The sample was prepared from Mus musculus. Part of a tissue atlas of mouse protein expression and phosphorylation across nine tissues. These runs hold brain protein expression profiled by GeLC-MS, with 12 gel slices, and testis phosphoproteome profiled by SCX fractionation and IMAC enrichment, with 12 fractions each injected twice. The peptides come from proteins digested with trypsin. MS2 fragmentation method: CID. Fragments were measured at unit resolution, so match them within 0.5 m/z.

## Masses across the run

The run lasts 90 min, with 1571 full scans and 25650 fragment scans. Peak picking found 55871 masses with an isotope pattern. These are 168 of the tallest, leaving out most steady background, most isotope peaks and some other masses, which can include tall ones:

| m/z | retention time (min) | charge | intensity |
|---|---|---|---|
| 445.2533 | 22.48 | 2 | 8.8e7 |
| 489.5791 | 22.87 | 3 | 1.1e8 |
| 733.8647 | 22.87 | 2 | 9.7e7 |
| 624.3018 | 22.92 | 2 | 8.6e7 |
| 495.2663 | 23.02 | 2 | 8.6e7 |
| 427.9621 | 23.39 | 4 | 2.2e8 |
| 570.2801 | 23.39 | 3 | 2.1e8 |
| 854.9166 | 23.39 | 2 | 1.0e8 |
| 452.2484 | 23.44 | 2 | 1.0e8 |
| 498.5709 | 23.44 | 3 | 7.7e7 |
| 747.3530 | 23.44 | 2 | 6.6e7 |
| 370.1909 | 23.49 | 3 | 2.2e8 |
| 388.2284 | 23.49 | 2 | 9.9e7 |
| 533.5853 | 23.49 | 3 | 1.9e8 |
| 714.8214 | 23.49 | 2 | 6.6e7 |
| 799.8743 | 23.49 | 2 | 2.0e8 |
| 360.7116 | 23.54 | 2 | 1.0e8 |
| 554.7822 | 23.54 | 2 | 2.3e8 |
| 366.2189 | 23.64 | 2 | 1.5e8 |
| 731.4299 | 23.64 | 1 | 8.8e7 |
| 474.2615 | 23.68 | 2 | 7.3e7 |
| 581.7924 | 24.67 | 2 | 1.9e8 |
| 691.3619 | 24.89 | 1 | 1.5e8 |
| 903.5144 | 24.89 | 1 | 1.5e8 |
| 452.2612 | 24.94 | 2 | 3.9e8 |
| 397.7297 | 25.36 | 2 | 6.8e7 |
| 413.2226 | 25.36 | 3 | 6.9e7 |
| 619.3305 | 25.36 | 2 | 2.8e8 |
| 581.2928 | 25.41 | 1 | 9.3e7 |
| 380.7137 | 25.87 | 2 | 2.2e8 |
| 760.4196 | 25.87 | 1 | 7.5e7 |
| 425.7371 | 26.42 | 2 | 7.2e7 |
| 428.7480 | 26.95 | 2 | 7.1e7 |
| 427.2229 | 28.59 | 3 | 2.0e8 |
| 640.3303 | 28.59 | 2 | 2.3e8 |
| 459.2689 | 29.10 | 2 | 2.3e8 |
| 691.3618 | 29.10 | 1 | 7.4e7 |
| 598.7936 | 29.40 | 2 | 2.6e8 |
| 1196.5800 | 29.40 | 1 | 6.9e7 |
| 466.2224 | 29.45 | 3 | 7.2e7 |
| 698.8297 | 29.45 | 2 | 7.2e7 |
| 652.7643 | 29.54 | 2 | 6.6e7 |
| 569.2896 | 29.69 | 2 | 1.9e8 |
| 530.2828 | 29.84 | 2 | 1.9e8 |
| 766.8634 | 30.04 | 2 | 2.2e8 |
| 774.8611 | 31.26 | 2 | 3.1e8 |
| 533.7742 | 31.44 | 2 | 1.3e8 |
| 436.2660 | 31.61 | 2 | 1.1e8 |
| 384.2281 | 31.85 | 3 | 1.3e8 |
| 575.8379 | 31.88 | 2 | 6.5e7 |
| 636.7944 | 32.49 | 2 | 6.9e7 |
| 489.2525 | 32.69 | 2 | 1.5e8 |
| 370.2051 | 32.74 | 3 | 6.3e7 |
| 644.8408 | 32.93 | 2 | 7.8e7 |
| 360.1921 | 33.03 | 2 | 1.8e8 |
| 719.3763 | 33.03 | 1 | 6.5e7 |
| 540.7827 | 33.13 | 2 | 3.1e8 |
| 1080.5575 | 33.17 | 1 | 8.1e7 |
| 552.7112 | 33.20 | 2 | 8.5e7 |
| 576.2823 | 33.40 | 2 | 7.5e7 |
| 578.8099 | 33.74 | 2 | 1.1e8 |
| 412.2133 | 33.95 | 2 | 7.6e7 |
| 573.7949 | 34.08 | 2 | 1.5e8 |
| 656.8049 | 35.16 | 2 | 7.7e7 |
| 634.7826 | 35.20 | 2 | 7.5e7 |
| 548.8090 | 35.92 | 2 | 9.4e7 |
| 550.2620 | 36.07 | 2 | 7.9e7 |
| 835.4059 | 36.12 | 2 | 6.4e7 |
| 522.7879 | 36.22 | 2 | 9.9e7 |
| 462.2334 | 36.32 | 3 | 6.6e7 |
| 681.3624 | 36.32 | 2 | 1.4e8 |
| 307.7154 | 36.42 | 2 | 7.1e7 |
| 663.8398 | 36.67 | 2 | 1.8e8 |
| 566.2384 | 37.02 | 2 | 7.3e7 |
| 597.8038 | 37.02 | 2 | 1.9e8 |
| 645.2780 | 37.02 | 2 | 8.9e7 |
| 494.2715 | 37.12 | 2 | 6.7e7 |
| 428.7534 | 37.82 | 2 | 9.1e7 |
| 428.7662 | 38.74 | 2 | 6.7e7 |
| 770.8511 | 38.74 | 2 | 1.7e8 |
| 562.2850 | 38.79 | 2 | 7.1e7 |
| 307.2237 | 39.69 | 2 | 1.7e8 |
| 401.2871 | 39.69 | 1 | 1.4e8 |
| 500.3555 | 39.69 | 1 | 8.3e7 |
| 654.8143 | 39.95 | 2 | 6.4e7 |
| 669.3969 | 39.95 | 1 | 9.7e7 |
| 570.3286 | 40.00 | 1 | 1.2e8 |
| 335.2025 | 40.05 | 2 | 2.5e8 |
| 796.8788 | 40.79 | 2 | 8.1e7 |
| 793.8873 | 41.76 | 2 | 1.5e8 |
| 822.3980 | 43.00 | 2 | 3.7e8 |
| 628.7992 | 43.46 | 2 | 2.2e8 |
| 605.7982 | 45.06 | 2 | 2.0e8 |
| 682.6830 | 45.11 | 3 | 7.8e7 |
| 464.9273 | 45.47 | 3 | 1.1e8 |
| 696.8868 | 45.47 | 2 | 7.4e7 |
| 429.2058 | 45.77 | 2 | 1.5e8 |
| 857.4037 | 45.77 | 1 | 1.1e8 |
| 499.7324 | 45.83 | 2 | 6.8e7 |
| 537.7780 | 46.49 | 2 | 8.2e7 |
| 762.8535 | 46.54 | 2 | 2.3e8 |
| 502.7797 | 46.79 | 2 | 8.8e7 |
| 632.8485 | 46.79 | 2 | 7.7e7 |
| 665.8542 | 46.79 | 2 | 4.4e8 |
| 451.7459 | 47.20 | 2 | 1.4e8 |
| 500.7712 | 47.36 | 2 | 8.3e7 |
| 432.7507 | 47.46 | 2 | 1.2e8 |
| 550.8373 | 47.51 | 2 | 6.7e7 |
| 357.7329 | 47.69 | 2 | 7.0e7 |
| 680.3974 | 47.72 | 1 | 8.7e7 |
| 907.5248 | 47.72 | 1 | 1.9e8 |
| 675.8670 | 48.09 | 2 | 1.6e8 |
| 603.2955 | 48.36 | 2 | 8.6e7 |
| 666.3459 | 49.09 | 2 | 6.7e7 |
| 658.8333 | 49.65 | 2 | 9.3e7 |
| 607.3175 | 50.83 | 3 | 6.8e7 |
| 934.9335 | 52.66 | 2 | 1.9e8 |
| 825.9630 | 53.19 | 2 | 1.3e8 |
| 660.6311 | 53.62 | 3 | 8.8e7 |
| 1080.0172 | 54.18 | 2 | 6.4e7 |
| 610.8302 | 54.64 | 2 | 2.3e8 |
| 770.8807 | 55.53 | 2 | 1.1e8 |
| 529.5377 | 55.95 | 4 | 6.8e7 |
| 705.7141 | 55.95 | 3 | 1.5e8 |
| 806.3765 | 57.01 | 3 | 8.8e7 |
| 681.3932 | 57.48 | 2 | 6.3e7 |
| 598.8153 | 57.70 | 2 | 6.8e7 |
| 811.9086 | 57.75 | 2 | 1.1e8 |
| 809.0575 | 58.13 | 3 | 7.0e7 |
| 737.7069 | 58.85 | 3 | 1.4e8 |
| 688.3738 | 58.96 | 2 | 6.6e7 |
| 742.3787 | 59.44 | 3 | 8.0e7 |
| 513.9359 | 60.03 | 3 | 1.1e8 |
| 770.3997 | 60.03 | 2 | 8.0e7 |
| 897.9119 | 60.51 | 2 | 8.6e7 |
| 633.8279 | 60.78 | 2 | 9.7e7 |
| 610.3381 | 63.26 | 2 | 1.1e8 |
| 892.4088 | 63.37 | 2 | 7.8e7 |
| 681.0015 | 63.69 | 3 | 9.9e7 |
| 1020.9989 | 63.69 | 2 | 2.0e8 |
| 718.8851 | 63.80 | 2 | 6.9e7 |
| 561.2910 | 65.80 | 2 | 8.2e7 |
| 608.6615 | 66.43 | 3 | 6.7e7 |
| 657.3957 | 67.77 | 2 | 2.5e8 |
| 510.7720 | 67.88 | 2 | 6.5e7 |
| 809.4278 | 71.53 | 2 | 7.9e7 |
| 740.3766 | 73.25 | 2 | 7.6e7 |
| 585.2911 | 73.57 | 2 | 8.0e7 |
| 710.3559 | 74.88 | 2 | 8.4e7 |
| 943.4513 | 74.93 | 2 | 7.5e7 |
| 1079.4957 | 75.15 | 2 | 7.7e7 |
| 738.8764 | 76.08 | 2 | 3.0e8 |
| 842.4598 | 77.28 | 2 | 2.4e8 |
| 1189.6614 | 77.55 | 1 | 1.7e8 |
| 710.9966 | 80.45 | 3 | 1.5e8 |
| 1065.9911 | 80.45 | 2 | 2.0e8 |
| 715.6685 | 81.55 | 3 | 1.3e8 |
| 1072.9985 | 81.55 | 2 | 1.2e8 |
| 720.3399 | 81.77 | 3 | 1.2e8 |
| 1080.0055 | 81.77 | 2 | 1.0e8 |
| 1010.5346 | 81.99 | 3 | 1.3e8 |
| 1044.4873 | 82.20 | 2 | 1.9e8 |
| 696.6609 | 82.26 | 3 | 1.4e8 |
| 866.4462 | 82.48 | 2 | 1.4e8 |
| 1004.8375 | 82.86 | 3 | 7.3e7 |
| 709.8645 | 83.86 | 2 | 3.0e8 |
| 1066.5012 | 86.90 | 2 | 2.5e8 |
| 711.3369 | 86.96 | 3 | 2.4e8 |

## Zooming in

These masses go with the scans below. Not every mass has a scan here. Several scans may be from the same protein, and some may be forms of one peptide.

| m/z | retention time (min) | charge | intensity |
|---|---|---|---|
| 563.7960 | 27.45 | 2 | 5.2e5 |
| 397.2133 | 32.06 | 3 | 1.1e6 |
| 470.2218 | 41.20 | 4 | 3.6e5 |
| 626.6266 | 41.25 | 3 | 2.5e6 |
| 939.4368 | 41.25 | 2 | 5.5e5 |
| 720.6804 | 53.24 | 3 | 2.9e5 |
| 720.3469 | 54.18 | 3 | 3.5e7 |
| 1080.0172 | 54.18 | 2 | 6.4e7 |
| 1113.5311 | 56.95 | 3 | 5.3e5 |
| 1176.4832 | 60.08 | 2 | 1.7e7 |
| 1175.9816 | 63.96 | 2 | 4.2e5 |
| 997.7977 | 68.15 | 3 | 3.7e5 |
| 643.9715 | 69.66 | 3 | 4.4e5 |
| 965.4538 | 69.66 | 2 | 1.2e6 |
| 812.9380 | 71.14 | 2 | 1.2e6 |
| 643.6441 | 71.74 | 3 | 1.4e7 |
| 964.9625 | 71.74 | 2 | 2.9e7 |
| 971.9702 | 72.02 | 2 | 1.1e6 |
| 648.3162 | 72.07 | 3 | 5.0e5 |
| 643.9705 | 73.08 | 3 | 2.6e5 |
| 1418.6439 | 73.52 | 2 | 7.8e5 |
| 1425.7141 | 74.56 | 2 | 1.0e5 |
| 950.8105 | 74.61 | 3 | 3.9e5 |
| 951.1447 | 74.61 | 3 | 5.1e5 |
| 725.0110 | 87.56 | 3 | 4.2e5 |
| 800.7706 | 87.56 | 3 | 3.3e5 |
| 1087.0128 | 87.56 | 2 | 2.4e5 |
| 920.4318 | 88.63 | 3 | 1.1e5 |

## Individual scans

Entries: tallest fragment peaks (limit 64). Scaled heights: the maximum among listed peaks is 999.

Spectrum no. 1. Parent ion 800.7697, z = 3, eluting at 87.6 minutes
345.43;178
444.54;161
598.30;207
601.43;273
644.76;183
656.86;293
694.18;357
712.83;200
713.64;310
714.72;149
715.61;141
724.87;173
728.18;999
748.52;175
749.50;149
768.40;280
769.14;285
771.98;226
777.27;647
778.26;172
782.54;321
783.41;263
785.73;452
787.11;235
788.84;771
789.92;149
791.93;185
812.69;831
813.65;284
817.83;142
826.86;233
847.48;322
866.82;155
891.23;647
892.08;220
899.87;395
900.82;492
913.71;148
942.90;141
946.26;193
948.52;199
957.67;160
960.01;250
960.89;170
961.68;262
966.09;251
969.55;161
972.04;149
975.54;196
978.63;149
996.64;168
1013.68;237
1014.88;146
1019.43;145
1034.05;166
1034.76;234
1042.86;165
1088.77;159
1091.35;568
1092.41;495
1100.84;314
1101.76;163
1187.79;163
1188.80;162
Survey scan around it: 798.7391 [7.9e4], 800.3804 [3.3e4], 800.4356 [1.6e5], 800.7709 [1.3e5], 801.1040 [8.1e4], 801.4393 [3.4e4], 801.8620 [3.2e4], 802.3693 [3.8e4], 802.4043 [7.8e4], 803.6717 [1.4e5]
Labelled peaks: y3 345.43, y4 444.54, y8 812.69, y10 1013.68, y13^2+ 656.86, y15^2+ 777.27, y16^2+ 826.86, y20^2+ 1042.86, b6 601.43, b7 748.52, b8 847.48, b9 975.54, b10 1088.77, b11 1187.79, b13^2+ 694.18, b19^2+ 978.63, y10-17 996.64, b9-18 957.67, b15-18^2+ 785.73, y9 or y17^2+ 899.87, y8 iso1 813.65, y10 iso1 1014.88
First choice: SIDN(deam)GIFVQLVQANSPASLVGLR picked at isotope +1
Confidence in the match: 0.40
Other contenders: SIDN(deam)GIFVQLVQ(deam)ANSPASLVGLR - 0.30; SIDN(deam)GIFVQLVQAN(deam)SPASLVGLR - 0.15

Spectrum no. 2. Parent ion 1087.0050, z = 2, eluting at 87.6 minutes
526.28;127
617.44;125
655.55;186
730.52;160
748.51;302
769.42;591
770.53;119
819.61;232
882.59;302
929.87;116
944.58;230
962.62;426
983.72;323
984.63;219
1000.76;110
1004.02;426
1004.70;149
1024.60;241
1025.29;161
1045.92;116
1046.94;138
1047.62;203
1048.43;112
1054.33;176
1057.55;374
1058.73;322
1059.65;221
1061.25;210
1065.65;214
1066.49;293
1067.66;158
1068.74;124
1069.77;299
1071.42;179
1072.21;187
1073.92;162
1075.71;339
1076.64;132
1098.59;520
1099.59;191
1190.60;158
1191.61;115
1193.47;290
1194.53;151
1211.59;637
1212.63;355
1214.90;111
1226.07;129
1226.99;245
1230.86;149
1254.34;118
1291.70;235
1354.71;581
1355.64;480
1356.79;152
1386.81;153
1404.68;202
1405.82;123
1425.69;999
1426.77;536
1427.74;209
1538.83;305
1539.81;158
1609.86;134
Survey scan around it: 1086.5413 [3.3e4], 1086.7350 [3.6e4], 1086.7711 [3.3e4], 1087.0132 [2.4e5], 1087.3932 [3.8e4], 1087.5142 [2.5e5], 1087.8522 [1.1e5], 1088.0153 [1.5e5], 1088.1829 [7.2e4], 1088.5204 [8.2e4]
Labelled peaks: y4 526.28, y5 655.55, y6 769.42, y7 882.59, y8 983.72, y9 1098.59, y10 1211.59, y11 1354.71, y12 1425.69, y13 1538.83, y14 1609.86, b7 748.51, b8 819.61, b9 962.62, b10 1075.71, b11 1190.60, b12 1291.70, b13 1404.68, b6-18 617.44, b7-18 730.52, b9-18 944.58, b10-18 1057.55, b13-18 1386.81, y6 iso1 770.53, y8 iso1 984.63, b10 iso1 1076.64, y9 iso1 1099.59, b11 iso1 1191.61, y10 iso1 1212.63, y11 iso1 1355.64, b13 iso1 1405.82, y12 iso1 1426.77, y13 iso1 1539.81
First choice: TAFDEAIAE(me)LDTLNEESYK
Confidence in the match: 0.90

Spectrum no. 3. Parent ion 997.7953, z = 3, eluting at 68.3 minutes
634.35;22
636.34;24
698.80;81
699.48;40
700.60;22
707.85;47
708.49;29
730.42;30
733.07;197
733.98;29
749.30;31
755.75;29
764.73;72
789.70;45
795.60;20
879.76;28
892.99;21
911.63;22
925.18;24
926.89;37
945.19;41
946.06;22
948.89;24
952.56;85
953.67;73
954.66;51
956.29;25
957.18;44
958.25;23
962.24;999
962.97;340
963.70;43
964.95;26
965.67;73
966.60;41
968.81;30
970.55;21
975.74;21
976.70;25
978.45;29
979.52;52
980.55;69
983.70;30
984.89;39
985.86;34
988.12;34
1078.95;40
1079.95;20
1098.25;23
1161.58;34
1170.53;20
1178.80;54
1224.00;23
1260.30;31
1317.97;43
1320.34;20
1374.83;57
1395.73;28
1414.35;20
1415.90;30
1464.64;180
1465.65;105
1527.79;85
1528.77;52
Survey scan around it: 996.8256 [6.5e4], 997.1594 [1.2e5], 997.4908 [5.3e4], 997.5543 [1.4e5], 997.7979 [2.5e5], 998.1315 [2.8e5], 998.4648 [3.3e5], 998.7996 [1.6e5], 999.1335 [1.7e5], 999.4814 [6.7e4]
Labelled peaks: y5 636.34, y8 965.67, y12 1464.64, y12^2+ 733.07, y13^2+ 789.70, b6 730.42, b13 1527.79, b15^2+ 892.99, b20^2+ 1178.80, b21^2+ 1260.30, b23^2+ 1374.83, b12-18^2+ 698.80, y8 iso1 966.60, y12 iso1 1465.65, b13 iso1 1528.77
First choice: RTIDDEPVEETEIPC(cam)EISELYDNPK
Confidence in the match: 0.99

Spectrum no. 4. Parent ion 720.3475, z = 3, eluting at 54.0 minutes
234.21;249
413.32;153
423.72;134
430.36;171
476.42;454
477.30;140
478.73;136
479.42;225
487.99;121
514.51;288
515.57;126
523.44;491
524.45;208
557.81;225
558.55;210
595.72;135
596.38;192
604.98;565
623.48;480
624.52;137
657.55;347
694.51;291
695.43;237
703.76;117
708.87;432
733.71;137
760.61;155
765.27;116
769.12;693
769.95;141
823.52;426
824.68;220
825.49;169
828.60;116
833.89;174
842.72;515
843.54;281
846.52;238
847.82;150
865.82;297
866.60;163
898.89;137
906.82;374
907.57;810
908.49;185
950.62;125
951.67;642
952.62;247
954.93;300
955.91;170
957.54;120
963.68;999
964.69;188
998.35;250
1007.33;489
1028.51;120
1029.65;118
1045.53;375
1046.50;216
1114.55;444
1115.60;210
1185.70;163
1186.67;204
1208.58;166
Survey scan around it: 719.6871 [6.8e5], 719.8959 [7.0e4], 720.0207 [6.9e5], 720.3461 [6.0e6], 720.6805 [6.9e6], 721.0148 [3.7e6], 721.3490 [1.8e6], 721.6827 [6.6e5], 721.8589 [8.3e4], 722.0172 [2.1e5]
Labelled peaks: y2 234.21, y4 476.42, y5 623.48, y6 694.51, y7 823.52, y8 951.67, y9 1114.55, y9^2+ 557.81, y10 1185.70, y11^2+ 657.55, y13^2+ 765.27, y15^2+ 865.82, b4 430.36, b8 846.52, b9^2+ 487.99, b10 1045.53, b10^2+ 523.44, b11 1208.58, b11^2+ 604.98, b13^2+ 733.71, b14^2+ 769.12, b15^2+ 842.72, b17^2+ 963.68, b18^2+ 1007.33, b4-17 413.32, b10-18^2+ 514.51, y4 iso1 477.30, y5 iso1 624.52, y7 iso1 824.68, y8 iso1 952.62, b10 iso1 1046.50, y9 iso1 1115.60
First choice: QTTVSNSQQAYQEAFEISK
Confidence in the match: 0.99

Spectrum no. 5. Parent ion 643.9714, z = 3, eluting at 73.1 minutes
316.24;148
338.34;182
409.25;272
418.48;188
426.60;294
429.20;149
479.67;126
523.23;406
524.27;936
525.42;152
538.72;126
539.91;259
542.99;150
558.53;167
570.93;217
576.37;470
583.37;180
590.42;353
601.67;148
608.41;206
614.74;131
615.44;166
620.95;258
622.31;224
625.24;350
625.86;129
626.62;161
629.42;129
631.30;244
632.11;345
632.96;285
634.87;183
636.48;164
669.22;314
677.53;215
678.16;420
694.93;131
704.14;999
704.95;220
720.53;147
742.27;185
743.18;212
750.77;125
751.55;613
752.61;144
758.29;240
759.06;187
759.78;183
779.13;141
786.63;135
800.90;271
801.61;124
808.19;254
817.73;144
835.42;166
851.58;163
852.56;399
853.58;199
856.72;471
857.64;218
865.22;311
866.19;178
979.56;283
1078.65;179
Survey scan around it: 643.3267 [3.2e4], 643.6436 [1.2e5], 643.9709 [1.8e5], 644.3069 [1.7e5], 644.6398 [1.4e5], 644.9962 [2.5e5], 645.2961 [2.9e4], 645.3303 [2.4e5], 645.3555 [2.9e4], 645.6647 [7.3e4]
Labelled peaks: y2 338.34, y3 409.25, y4 523.23, y5 636.48, y7 852.56, y10^2+ 620.95, y11^2+ 678.16, y13^2+ 808.19, y14^2+ 865.22, b3 316.24, b4 429.20, b5 576.37, b8 979.56, b9 1078.65, b9^2+ 539.91, b10^2+ 590.42, b12^2+ 704.14, y6 or y12^2+ 751.55, y7 iso1 853.58
First choice: SLDLFNC(cam)EVTN(deam)LNAYR
Confidence in the match: 0.80
Other contenders: SLDLFNC(cam)EVTNLN(deam)AYR - 0.15
The peaks do not settle the modification site.

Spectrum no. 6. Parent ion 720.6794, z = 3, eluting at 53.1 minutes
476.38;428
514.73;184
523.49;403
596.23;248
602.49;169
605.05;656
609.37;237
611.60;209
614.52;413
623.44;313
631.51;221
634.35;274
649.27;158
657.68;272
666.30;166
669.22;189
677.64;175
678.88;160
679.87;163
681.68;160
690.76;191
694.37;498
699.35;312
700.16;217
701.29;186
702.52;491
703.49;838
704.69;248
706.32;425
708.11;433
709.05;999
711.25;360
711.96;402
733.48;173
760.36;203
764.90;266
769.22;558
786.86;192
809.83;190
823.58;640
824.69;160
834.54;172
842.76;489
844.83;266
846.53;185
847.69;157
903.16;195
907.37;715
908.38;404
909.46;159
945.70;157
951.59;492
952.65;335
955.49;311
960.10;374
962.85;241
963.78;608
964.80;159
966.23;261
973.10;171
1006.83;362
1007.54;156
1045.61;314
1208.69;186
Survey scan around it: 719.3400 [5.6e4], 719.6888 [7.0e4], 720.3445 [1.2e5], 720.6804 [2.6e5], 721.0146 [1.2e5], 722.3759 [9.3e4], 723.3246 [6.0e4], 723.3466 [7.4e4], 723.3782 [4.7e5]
Labelled peaks: y4 476.38, y5 623.44, y6 694.37, y7 823.58, y8 951.59, y11^2+ 657.68, y13^2+ 764.90, b6 631.51, b8 846.53, b10 1045.61, b10^2+ 523.49, b11 1208.69, b11^2+ 605.05, b12^2+ 669.22, b13^2+ 733.48, b14^2+ 769.22, b15^2+ 842.76, b16^2+ 907.37, b17^2+ 963.78, y7 iso1 824.69, y8 iso1 952.65
First choice: QTTVSNSQQAYQEAFEISK picked at isotope +1
Confidence in the match: 0.60
Other contenders: QTTVSNSQQAYQ(deam)EAFEISK - 0.10; QTTVSN(deam)SQQAYQEAFEISK - 0.05; Q(deam)TTVSNSQQAYQEAFEISK - 0.05

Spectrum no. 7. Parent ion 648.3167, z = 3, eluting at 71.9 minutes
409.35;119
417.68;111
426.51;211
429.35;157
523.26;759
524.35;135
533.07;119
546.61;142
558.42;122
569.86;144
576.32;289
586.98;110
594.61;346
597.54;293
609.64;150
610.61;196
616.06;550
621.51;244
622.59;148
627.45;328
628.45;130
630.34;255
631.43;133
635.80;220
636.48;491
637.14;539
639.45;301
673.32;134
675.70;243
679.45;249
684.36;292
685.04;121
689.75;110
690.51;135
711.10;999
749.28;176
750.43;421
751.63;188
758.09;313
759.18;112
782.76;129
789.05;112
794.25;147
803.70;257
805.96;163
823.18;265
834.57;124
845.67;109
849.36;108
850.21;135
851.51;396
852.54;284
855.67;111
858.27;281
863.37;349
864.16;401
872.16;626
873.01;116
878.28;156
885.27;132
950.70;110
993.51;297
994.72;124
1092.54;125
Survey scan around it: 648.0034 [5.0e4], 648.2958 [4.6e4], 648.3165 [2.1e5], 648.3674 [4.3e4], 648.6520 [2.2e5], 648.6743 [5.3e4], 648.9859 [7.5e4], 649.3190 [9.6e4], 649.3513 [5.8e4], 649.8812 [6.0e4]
Labelled peaks: y3 409.35, y4 523.26, y5 636.48, y6 750.43, y7 851.51, y10^2+ 627.45, y11^2+ 684.36, y12^2+ 758.09, y14^2+ 872.16, b4 429.35, b5 576.32, b8 993.51, b9 1092.54, b10^2+ 597.54, b12^2+ 711.10, b14^2+ 803.70, b6-17 673.32, y4 iso1 524.35, y6 iso1 751.63
First choice: SLDLFNC(pam)EVTNLNAYR
Confidence in the match: 0.90

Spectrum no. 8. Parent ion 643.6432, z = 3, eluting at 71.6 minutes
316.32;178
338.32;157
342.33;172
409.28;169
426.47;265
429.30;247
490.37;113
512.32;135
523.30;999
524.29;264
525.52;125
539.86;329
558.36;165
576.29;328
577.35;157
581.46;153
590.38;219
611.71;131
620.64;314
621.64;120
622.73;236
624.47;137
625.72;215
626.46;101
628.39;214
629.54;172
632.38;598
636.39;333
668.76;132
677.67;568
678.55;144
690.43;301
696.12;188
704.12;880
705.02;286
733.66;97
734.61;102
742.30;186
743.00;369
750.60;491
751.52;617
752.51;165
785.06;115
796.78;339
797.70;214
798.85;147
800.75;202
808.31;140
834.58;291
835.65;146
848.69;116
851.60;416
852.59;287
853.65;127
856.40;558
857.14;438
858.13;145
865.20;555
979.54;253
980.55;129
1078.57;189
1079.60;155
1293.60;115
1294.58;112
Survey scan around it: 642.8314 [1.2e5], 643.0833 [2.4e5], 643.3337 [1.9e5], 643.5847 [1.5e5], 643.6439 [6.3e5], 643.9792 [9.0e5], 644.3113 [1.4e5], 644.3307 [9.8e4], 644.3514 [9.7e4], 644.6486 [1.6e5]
Compared with scan 7, the neutral mass is about 14.02 Da lighter. Shared peaks include that scan's b4, b5, y3, y4, y5, y6 and y7. Shifted by that mass, divided by the ion's charge: scan 7's b8 to 979.54, b9 to 1078.57, b10^2+ to 590.38, b12^2+ to 704.12, b14^2+ to 796.78.
Labelled peaks: y2 338.32, y3 409.28, y4 523.30, y5 636.39, y6 750.60, y7 851.60, y7^2+ 426.47, y10^2+ 620.64, y11^2+ 677.67, y14^2+ 865.20, b3 316.32, b4 429.30, b5 576.29, b6 690.43, b8 979.54, b8^2+ 490.37, b9 1078.57, b9^2+ 539.86, b10^2+ 590.38, b11 1293.60, b12^2+ 704.12, b14^2+ 796.78, b5-18 558.36, b10-18^2+ 581.46, y4 iso1 524.29, b5 iso1 577.35, y7 iso1 852.59, b8 iso1 980.55, b11 iso1 1294.58
First choice: SLDLFNC(cam)EVTNLNAYR
Confidence in the match: 0.99

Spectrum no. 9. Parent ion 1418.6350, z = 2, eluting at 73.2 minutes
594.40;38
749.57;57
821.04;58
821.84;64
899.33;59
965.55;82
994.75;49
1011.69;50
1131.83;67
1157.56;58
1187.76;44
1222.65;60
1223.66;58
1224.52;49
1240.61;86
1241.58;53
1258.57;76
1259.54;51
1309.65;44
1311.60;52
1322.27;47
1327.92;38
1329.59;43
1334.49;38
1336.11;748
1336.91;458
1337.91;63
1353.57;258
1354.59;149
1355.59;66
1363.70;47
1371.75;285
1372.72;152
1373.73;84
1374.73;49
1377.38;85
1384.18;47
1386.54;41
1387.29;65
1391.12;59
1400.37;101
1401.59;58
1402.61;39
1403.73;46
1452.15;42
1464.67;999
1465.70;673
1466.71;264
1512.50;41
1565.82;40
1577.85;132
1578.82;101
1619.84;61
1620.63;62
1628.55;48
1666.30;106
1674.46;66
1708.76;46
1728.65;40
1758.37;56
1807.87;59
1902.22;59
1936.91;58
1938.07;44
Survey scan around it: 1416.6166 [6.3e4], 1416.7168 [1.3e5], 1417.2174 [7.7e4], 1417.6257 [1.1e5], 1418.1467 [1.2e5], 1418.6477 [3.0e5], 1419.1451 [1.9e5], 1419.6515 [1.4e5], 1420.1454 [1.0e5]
Labelled peaks: y6 749.57, y8 965.55, y12 1464.67, y13 1577.85, y15 1807.87, y16 1936.91, y19^2+ 1131.83, b8 899.33, b11 1258.57, b12 1371.75, b11-18 1240.61, b12-18 1353.57, b11 iso1 1259.54, b12-18 iso1 1354.59, b12 iso1 1372.72, y12 iso1 1465.70, y13 iso1 1578.82, y16 iso1 1938.07
First choice: TIDDEPVEETEIPC(cam)EISELYDNPK picked at isotope +1
Confidence in the match: 0.70

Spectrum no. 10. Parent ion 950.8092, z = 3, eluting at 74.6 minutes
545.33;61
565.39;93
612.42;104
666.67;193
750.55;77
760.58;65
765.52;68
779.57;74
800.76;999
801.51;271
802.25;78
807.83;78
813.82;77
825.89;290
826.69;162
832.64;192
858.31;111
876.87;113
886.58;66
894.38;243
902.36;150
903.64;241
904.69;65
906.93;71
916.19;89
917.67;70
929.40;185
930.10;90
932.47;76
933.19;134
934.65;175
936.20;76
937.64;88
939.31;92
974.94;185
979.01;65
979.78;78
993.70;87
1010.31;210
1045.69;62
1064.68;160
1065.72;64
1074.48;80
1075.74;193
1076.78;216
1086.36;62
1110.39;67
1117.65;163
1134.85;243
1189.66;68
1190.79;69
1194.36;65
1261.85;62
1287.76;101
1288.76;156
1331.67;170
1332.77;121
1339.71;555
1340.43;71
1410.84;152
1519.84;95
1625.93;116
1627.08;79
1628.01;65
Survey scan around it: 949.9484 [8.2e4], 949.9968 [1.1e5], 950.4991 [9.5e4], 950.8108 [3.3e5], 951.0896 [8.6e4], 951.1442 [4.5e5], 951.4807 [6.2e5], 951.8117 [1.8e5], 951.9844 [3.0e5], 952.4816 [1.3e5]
Labelled peaks: y5 565.39, y7 765.52, y9 993.70, y10 1064.68, y13 1331.67, y13^2+ 666.67, y16^2+ 876.87, y18^2+ 974.94, y19^2+ 1010.31, y20^2+ 1074.48, b8 832.64, b9 903.64, b14 1519.84, b14^2+ 760.58, b18^2+ 929.40, b23^2+ 1194.36, b9-17 886.58, b22-18^2+ 1134.85, b17^2+ or y8 894.38, b9 iso1 904.69, y10 iso1 1065.72
First choice: VSGELFAQAPVEQYPGIAVETVTDSSR
Confidence in the match: 0.90

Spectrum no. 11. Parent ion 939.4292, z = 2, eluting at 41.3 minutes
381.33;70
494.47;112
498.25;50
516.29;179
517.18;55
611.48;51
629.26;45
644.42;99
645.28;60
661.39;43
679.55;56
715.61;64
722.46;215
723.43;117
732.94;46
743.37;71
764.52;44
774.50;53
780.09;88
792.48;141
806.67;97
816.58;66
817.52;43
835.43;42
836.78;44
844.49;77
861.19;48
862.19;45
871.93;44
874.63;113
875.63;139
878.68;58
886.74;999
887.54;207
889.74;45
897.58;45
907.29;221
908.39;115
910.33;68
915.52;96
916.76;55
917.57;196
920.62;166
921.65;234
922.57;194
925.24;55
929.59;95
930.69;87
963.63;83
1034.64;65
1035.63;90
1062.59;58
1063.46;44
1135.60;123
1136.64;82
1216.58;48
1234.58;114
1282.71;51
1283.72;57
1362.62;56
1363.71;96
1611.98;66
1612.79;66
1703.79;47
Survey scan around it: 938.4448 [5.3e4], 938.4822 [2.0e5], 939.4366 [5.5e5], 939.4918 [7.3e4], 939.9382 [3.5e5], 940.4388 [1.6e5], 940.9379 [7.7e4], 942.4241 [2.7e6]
Labelled peaks: y4 516.29, y5 644.42, y6 715.61, y7 816.58, y8 963.63, y9 1034.64, y10 1135.60, y11 1282.71, y14^2+ 806.67, b6 743.37, b7 844.49, b8 915.52, b9 1062.59, b11 1234.58, b12 1362.62, b15 1703.79, y4-18 498.25, y13-18^2+ 732.94, b11-18 1216.58, y4 iso1 517.18, y7 iso1 817.52, b9 iso1 1063.46, y10 iso1 1136.64
First choice: HEEEAFTAFTAKPEDR
Confidence in the match: 0.90

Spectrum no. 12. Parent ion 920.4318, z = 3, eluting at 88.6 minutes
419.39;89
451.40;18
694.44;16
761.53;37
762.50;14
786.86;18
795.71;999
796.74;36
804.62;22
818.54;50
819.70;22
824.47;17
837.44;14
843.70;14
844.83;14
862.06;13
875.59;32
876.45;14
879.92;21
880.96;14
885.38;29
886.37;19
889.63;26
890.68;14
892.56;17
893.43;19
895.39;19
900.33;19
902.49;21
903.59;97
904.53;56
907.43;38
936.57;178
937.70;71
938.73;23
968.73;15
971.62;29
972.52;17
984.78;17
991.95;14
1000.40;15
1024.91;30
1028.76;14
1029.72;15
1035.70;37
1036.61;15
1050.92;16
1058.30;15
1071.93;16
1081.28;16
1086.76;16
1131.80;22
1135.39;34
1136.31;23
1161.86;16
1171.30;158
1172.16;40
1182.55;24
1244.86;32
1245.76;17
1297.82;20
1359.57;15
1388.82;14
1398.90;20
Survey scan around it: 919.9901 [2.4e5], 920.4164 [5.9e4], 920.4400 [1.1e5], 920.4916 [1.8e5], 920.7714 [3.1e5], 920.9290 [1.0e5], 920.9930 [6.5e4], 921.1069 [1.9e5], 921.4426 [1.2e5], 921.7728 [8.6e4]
Labelled peaks: y3 419.39, y7 761.53, y8 818.54, y9 889.63, b18^2+ 971.62, b23^2+ 1171.30, b24^2+ 1244.86, b11-17 1182.55, y7 iso1 762.50, y8 iso1 819.70, y9 iso1 890.68
First choice: LFYVGDGANDFC(cam)PMGLLAGGDVAFPR
Confidence in the match: 0.90

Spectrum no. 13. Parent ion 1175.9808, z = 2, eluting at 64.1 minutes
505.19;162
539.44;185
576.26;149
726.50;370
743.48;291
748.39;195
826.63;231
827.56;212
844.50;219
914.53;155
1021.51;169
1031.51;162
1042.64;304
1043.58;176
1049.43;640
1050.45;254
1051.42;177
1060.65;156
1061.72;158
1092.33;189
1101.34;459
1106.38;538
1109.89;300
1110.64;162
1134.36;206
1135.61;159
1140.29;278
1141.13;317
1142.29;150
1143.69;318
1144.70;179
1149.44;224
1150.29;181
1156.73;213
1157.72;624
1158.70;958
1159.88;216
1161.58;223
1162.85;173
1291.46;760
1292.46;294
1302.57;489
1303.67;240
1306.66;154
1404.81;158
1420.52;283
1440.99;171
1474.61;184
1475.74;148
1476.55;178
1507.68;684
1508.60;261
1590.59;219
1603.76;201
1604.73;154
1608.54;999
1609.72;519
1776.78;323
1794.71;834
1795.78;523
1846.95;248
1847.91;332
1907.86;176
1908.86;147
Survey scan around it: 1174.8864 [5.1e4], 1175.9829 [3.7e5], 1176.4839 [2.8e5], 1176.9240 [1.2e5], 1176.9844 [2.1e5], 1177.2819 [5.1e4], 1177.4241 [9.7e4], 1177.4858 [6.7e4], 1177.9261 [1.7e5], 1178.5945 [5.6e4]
Labelled peaks: y5 505.19, y6 576.26, y8 748.39, y11 1049.43, y13 1291.46, y14 1420.52, y15 1507.68, y16 1608.54, y17 1794.71, y18 1907.86, b6 743.48, b7 844.50, b9 1060.65, b11 1302.57, b13 1474.61, b14 1603.76, y16-18 1590.59, b5-18 539.44, b8-17 914.53, y11 iso1 1050.45, y13 iso1 1292.46, b11 iso1 1303.67, b13 iso1 1475.74, y15 iso1 1508.60, b14 iso1 1604.73, y16 iso1 1609.72, y17 iso1 1795.78, y18 iso1 1908.86
First choice: DNLTLWTSENQGDEGDAGEGEN
Confidence in the match: 0.99

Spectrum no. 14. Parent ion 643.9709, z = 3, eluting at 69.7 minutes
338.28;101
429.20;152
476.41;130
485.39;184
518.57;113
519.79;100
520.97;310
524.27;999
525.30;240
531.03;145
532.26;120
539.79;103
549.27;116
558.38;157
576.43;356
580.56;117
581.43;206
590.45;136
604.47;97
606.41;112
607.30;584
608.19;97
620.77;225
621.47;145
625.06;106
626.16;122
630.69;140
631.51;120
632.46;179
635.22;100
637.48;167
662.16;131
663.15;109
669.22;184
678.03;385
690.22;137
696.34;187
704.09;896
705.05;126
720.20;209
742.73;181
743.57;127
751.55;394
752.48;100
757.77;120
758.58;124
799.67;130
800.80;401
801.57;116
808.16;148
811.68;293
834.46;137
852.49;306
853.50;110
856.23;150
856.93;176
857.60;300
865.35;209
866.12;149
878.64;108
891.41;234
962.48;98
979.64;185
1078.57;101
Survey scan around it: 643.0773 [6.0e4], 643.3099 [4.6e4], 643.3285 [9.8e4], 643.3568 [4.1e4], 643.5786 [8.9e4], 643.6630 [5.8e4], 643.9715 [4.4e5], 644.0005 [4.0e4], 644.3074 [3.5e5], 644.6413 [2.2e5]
Against scan 8, the neutral mass is about 0.98 Da heavier. Shared peaks include that scan's b5, b8, b9, b9^2+, b10^2+, b12^2+, y2 and y11^2+.
Labelled peaks: y2 338.28, y4 524.27, y5 637.48, y7 852.49, y8^2+ 476.41, y11^2+ 678.03, y13^2+ 808.16, b5 576.43, b8 979.64, b9 1078.57, b9^2+ 539.79, b10^2+ 590.45, b12^2+ 704.09, b15^2+ 878.64, b5-18 558.38, y6 or y12^2+ 751.55, y4 iso1 525.30, y7 iso1 853.50
First choice: SLDLFNC(cam)EVTNLN(deam)AYR
Confidence in the match: 0.98

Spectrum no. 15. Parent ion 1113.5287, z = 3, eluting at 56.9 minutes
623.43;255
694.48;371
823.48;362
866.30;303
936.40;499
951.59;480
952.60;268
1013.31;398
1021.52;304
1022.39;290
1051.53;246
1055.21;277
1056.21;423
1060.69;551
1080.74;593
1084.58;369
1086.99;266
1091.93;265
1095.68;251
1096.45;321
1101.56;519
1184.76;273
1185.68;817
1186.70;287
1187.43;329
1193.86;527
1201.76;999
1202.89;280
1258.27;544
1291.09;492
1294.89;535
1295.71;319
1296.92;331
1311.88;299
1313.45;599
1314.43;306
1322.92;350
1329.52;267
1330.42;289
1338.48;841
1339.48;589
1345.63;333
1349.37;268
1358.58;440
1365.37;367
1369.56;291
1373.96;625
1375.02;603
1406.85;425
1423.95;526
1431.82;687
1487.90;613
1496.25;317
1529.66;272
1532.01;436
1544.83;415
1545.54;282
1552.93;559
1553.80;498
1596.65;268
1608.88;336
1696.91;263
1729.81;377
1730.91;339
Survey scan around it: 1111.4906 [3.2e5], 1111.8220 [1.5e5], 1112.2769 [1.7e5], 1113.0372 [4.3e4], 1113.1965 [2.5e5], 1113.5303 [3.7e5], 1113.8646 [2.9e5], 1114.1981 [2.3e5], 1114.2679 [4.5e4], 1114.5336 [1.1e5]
Labelled peaks: y5 623.43, y6 694.48, y7 823.48, y8 951.59, y10 1185.68, y11 1313.45, y15 1729.81, y21^2+ 1201.76, y23^2+ 1294.89, y24^2+ 1338.48, y25^2+ 1373.96, y27^2+ 1487.90, y28^3+ 1021.52, b9 936.40, b10 1051.53, b15 1608.88, b19^2+ 1013.31, b23^2+ 1258.27, b24^2+ 1322.92, b25^2+ 1358.58, b26^2+ 1431.82, b27^2+ 1496.25, b28^2+ 1552.93, b29^2+ 1596.65, b25-18^2+ 1349.37, y24-18^2+ or y24-17^2+ 1329.52, y8 iso1 952.60, y10 iso1 1186.70, y11 iso1 1314.43, y15 iso1 1730.91
First choice: YLSEVASGEN(deam)KQTTVSNSQQAYQEAFEISK picked at isotope +1
Confidence in the match: 0.35
Other contenders: YLSEVASGEN(deam)KQTTVSN(deam)SQQAYQEAFEISK - 0.20; YLSEVASGEN(deam)KQTTVSNSQ(deam)QAYQEAFEISK - 0.15; YLSEVASGEN(deam)KQ(deam)TTVSNSQQAYQEAFEISK - 0.05

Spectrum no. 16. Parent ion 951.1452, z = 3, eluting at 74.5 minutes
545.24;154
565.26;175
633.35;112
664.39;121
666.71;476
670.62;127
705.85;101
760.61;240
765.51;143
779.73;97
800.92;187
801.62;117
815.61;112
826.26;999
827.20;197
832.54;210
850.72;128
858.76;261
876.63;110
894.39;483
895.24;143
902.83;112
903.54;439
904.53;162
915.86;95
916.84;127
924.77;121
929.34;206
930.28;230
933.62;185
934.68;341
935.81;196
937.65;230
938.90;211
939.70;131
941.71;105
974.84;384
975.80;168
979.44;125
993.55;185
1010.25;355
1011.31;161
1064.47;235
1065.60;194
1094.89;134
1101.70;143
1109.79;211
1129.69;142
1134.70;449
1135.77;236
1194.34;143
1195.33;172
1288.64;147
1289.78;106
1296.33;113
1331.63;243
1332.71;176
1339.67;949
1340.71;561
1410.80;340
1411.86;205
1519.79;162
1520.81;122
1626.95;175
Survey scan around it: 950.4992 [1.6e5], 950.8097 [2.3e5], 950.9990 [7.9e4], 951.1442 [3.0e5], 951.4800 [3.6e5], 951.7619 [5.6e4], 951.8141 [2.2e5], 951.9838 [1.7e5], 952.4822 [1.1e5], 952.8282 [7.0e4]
Labelled peaks: y5 565.26, y6 664.39, y8 894.39, y9 993.55, y10 1064.47, y13 1331.63, y13^2+ 666.71, y16^2+ 876.63, y18^2+ 974.84, y19^2+ 1010.25, y21^2+ 1109.79, b6 633.35, b8 832.54, b9 903.54, b14 1519.79, b14^2+ 760.61, b19^2+ 979.44, b23^2+ 1194.34, b22-18^2+ 1134.70, y8 iso1 895.24, b9 iso1 904.53, y10 iso1 1065.60, b14 iso1 1520.81
First choice: VSGELFAQAPVEQYPGIAVETVTDSSR picked at isotope +1
Confidence in the match: 0.80
Other contenders: VSGELFAQAPVEQ(deam)YPGIAVETVTDSSR - 0.05
The extra dalton could be deamidation or an isotope peak.

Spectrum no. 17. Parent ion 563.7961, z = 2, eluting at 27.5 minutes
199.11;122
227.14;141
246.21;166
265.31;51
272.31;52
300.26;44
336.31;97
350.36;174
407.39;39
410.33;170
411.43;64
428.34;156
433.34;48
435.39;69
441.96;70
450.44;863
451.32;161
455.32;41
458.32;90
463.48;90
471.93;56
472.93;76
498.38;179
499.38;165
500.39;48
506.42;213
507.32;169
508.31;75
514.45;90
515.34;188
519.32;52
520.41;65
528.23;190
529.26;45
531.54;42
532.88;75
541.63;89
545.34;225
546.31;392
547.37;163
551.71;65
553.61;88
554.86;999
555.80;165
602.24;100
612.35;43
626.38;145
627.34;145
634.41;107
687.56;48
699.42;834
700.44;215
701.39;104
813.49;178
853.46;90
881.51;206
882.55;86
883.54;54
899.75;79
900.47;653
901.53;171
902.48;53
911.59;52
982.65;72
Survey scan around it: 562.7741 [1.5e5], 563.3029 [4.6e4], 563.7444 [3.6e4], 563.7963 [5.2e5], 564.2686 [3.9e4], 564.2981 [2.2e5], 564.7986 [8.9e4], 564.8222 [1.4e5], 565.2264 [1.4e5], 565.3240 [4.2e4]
Labelled peaks: y2 246.21, y4 458.32, y5 515.34, y6 602.24, y7 699.42, y7^2+ 350.36, y8 813.49, y8^2+ 407.39, y9 900.47, b2 227.14, b4 428.34, b6 612.35, b9 881.51, b4-18 410.33, y5-17 or y10-18^2+ 498.38, precursor-18^2+ 554.86, y7 iso1 700.44, b9 iso1 882.55, y9 iso1 901.53
First choice: ILSNPSGPDAR
Confidence in the match: 0.99

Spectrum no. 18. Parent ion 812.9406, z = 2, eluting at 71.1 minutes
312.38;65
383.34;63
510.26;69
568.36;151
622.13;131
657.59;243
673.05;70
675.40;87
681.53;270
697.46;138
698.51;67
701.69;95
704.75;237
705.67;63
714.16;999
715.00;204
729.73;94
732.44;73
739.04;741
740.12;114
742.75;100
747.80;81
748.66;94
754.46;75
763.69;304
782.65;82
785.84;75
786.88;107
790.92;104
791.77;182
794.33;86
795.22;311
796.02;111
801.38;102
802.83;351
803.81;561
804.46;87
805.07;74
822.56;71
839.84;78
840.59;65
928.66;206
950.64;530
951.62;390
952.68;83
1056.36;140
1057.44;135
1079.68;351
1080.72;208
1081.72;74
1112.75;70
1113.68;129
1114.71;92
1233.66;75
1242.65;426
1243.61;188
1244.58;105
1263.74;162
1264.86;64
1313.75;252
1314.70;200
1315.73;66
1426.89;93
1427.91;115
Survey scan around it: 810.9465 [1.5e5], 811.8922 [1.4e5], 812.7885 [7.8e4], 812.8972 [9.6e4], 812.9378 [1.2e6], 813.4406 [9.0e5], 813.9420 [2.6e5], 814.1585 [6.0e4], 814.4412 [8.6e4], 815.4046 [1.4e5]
Labelled peaks: nothing assigned
First choice: no peptide assigned

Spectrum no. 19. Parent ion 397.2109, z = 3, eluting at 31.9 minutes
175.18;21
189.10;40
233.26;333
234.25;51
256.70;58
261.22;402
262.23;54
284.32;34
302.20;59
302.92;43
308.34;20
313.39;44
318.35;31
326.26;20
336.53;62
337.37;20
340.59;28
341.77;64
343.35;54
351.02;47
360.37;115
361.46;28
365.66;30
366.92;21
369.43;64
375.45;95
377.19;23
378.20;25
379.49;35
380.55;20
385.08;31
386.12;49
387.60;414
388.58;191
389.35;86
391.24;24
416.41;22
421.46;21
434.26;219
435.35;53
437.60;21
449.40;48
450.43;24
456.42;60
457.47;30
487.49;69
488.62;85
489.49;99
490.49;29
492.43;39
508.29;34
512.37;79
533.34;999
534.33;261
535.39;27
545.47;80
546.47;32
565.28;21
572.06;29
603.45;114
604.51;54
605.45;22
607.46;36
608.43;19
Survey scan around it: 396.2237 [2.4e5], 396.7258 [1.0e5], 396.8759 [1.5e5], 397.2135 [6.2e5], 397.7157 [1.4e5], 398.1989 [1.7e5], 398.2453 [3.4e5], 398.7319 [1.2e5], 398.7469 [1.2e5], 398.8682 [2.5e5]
Labelled peaks: b2 261.22, b3 375.45, b5 603.45, a2 233.26, b4 or y4 488.62, b5 iso1 604.51
First choice: LFNLDVPESR
Confidence in the match: 0.95

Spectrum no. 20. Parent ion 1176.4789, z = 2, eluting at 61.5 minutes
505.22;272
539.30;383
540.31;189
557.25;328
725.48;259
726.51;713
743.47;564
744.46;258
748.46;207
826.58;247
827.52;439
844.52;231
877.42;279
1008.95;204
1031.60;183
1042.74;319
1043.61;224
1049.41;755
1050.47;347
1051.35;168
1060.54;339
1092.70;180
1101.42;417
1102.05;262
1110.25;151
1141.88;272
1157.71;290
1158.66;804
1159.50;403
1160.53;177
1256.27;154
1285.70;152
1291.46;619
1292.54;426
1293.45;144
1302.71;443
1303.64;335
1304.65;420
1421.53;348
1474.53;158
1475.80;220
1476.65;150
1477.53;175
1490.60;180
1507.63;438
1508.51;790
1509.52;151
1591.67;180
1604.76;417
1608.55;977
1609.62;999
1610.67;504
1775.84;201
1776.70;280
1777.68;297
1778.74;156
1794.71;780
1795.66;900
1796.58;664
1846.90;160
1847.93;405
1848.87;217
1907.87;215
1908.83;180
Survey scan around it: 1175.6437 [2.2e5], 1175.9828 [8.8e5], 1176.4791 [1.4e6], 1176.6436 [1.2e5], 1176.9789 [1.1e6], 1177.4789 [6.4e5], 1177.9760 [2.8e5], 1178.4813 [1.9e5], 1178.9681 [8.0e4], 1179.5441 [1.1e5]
Against scan 13, the neutral mass is about 1.00 Da heavier. Recurring here: scan 13's b6, b7, b9, y5, y8 and y11.
Labelled peaks: y5 505.22, y8 748.46, y9 877.42, y11 1049.41, y13 1292.54, y14 1421.53, y15 1508.51, y16 1609.62, y17 1795.66, b5 557.25, b6 743.47, b7 844.52, b9 1060.54, b13 1475.80, b14 1604.76, b16 1776.70, b17 1847.93, y15-18 1490.60, y16-18 1591.67, b5-18 539.30, b6-18 725.48, b7-18 826.58, b7-17 827.52, b11-18 1285.70, b6 iso1 744.46, y11 iso1 1050.47, y13 iso1 1293.45, b13 iso1 1476.65, y15 iso1 1509.52, y16 iso1 1610.67, y17 iso1 1796.58, b17 iso1 1848.87
First choice: DNLTLWTSEN(deam)QGDEGDAGEGEN
Confidence in the match: 0.85
Other contenders: DNLTLWTSENQ(deam)GDEGDAGEGEN - 0.10
The peaks do not settle the modification site.

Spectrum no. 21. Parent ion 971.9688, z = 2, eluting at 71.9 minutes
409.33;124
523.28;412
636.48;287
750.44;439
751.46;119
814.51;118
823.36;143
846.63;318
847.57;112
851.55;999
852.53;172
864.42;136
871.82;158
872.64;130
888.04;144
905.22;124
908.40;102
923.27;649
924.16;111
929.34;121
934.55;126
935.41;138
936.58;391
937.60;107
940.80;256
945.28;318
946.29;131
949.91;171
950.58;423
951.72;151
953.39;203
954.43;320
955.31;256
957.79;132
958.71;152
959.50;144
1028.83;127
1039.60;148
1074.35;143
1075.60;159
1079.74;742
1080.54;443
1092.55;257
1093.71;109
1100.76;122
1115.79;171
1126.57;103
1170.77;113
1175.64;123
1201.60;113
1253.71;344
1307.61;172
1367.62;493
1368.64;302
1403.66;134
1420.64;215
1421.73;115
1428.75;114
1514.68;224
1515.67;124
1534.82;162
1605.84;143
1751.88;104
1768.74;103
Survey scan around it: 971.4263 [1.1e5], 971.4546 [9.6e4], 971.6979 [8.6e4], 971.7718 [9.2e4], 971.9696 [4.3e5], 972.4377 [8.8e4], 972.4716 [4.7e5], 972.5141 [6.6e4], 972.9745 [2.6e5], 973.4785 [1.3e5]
The same neutral mass as scan 7, at another charge and at about the same time. Recurring here: that scan's b9, y3, y4, y5, y6 and y7.
Labelled peaks: y3 409.33, y4 523.28, y5 636.48, y6 750.44, y7 851.55, y8 950.58, y9 1079.74, y10 1253.71, y11 1367.62, y12 1514.68, y13^2+ 814.51, b7 864.42, b9 1092.55, b11 1307.61, b12 1420.64, b13 1534.82, b14 1605.84, b15 1768.74, b9-17 1075.60, b10-18 1175.64, b12-17 1403.66, b15-17 1751.88, y6 iso1 751.46, y7 iso1 852.53, y8 iso1 951.72, y9 iso1 1080.54, b9 iso1 1093.71, y11 iso1 1368.64, b12 iso1 1421.73, y12 iso1 1515.67
First choice: SLDLFNC(pam)EVTNLNAYR
Confidence in the match: 0.90

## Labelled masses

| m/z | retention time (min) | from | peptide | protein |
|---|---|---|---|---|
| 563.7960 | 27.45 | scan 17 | ILSNPSGPDAR | Phospho1 |
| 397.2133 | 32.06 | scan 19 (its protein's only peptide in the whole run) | LFNLDVPESR | Cilp (rests on one peptide) |
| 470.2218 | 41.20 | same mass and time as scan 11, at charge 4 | HEEEAFTAFTAKPEDR | Mrps34 |
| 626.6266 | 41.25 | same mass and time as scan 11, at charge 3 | HEEEAFTAFTAKPEDR | Mrps34 |
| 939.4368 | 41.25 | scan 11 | HEEEAFTAFTAKPEDR | Mrps34 |
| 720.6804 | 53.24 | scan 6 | QTTVSNSQQAYQEAFEISK picked at isotope +1 (uncertain) | Ywhab, if the peptide is right |
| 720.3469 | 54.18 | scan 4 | QTTVSNSQQAYQEAFEISK | Ywhab |
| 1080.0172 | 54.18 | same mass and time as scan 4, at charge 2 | QTTVSNSQQAYQEAFEISK | Ywhab |
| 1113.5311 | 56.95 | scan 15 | YLSEVASGEN(deam)KQTTVSNSQQAYQEAFEISK picked at isotope +1 (only a guess) | Ywhab, if the peptide is right |
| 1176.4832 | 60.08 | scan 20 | DNLTLWTSEN(deam)QGDEGDAGEGEN (site uncertain) | Ywhab |
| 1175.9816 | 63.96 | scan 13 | DNLTLWTSENQGDEGDAGEGEN | Ywhab |
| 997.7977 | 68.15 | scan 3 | RTIDDEPVEETEIPC(cam)EISELYDNPK | Opalin |
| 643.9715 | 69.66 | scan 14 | SLDLFNC(cam)EVTNLN(deam)AYR | Anp32a |
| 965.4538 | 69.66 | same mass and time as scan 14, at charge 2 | SLDLFNC(cam)EVTNLN(deam)AYR | Anp32a |
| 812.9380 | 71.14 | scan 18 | unknown | - |
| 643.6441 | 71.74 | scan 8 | SLDLFNC(cam)EVTNLNAYR | Anp32a |
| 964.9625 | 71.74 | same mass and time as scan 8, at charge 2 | SLDLFNC(cam)EVTNLNAYR | Anp32a |
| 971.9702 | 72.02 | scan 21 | SLDLFNC(pam)EVTNLNAYR | Anp32a |
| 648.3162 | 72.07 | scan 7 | SLDLFNC(pam)EVTNLNAYR | Anp32a |
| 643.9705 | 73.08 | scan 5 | SLDLFNC(cam)EVTN(deam)LNAYR (site uncertain) | Anp32a |
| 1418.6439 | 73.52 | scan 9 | TIDDEPVEETEIPC(cam)EISELYDNPK picked at isotope +1 (uncertain) | Opalin, if the peptide is right |
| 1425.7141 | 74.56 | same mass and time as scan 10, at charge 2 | VSGELFAQAPVEQYPGIAVETVTDSSR | Necap1 |
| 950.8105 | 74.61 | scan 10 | VSGELFAQAPVEQYPGIAVETVTDSSR | Necap1 |
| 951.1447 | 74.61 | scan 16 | VSGELFAQAPVEQYPGIAVETVTDSSR picked at isotope +1 (uncertain) | Necap1 |
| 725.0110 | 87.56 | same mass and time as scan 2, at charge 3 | TAFDEAIAE(me)LDTLNEESYK | Ywhab |
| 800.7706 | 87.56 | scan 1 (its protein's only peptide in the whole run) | SIDN(deam)GIFVQLVQANSPASLVGLR picked at isotope +1 (modification uncertain) | Sdcbp (rests on one peptide) |
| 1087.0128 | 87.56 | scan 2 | TAFDEAIAE(me)LDTLNEESYK | Ywhab |
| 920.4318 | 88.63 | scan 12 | LFYVGDGANDFC(cam)PMGLLAGGDVAFPR | Phospho1 |

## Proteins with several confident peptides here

- Scans 2, 4, 13 and 20: 3 peptides of 14-3-3 protein beta/alpha (Ywhab, Q9CQV8). These scans cover residues 141-159, 196-214 and 225-246 of its 246 residues. Scans 6 and 15 may belong here too.
- Scans 12 and 17: 2 peptides of Phosphoethanolamine/phosphocholine phosphatase (Phospho1, Q8R2H9). These scans cover residues 145-155 and 198-223 of its 267 residues.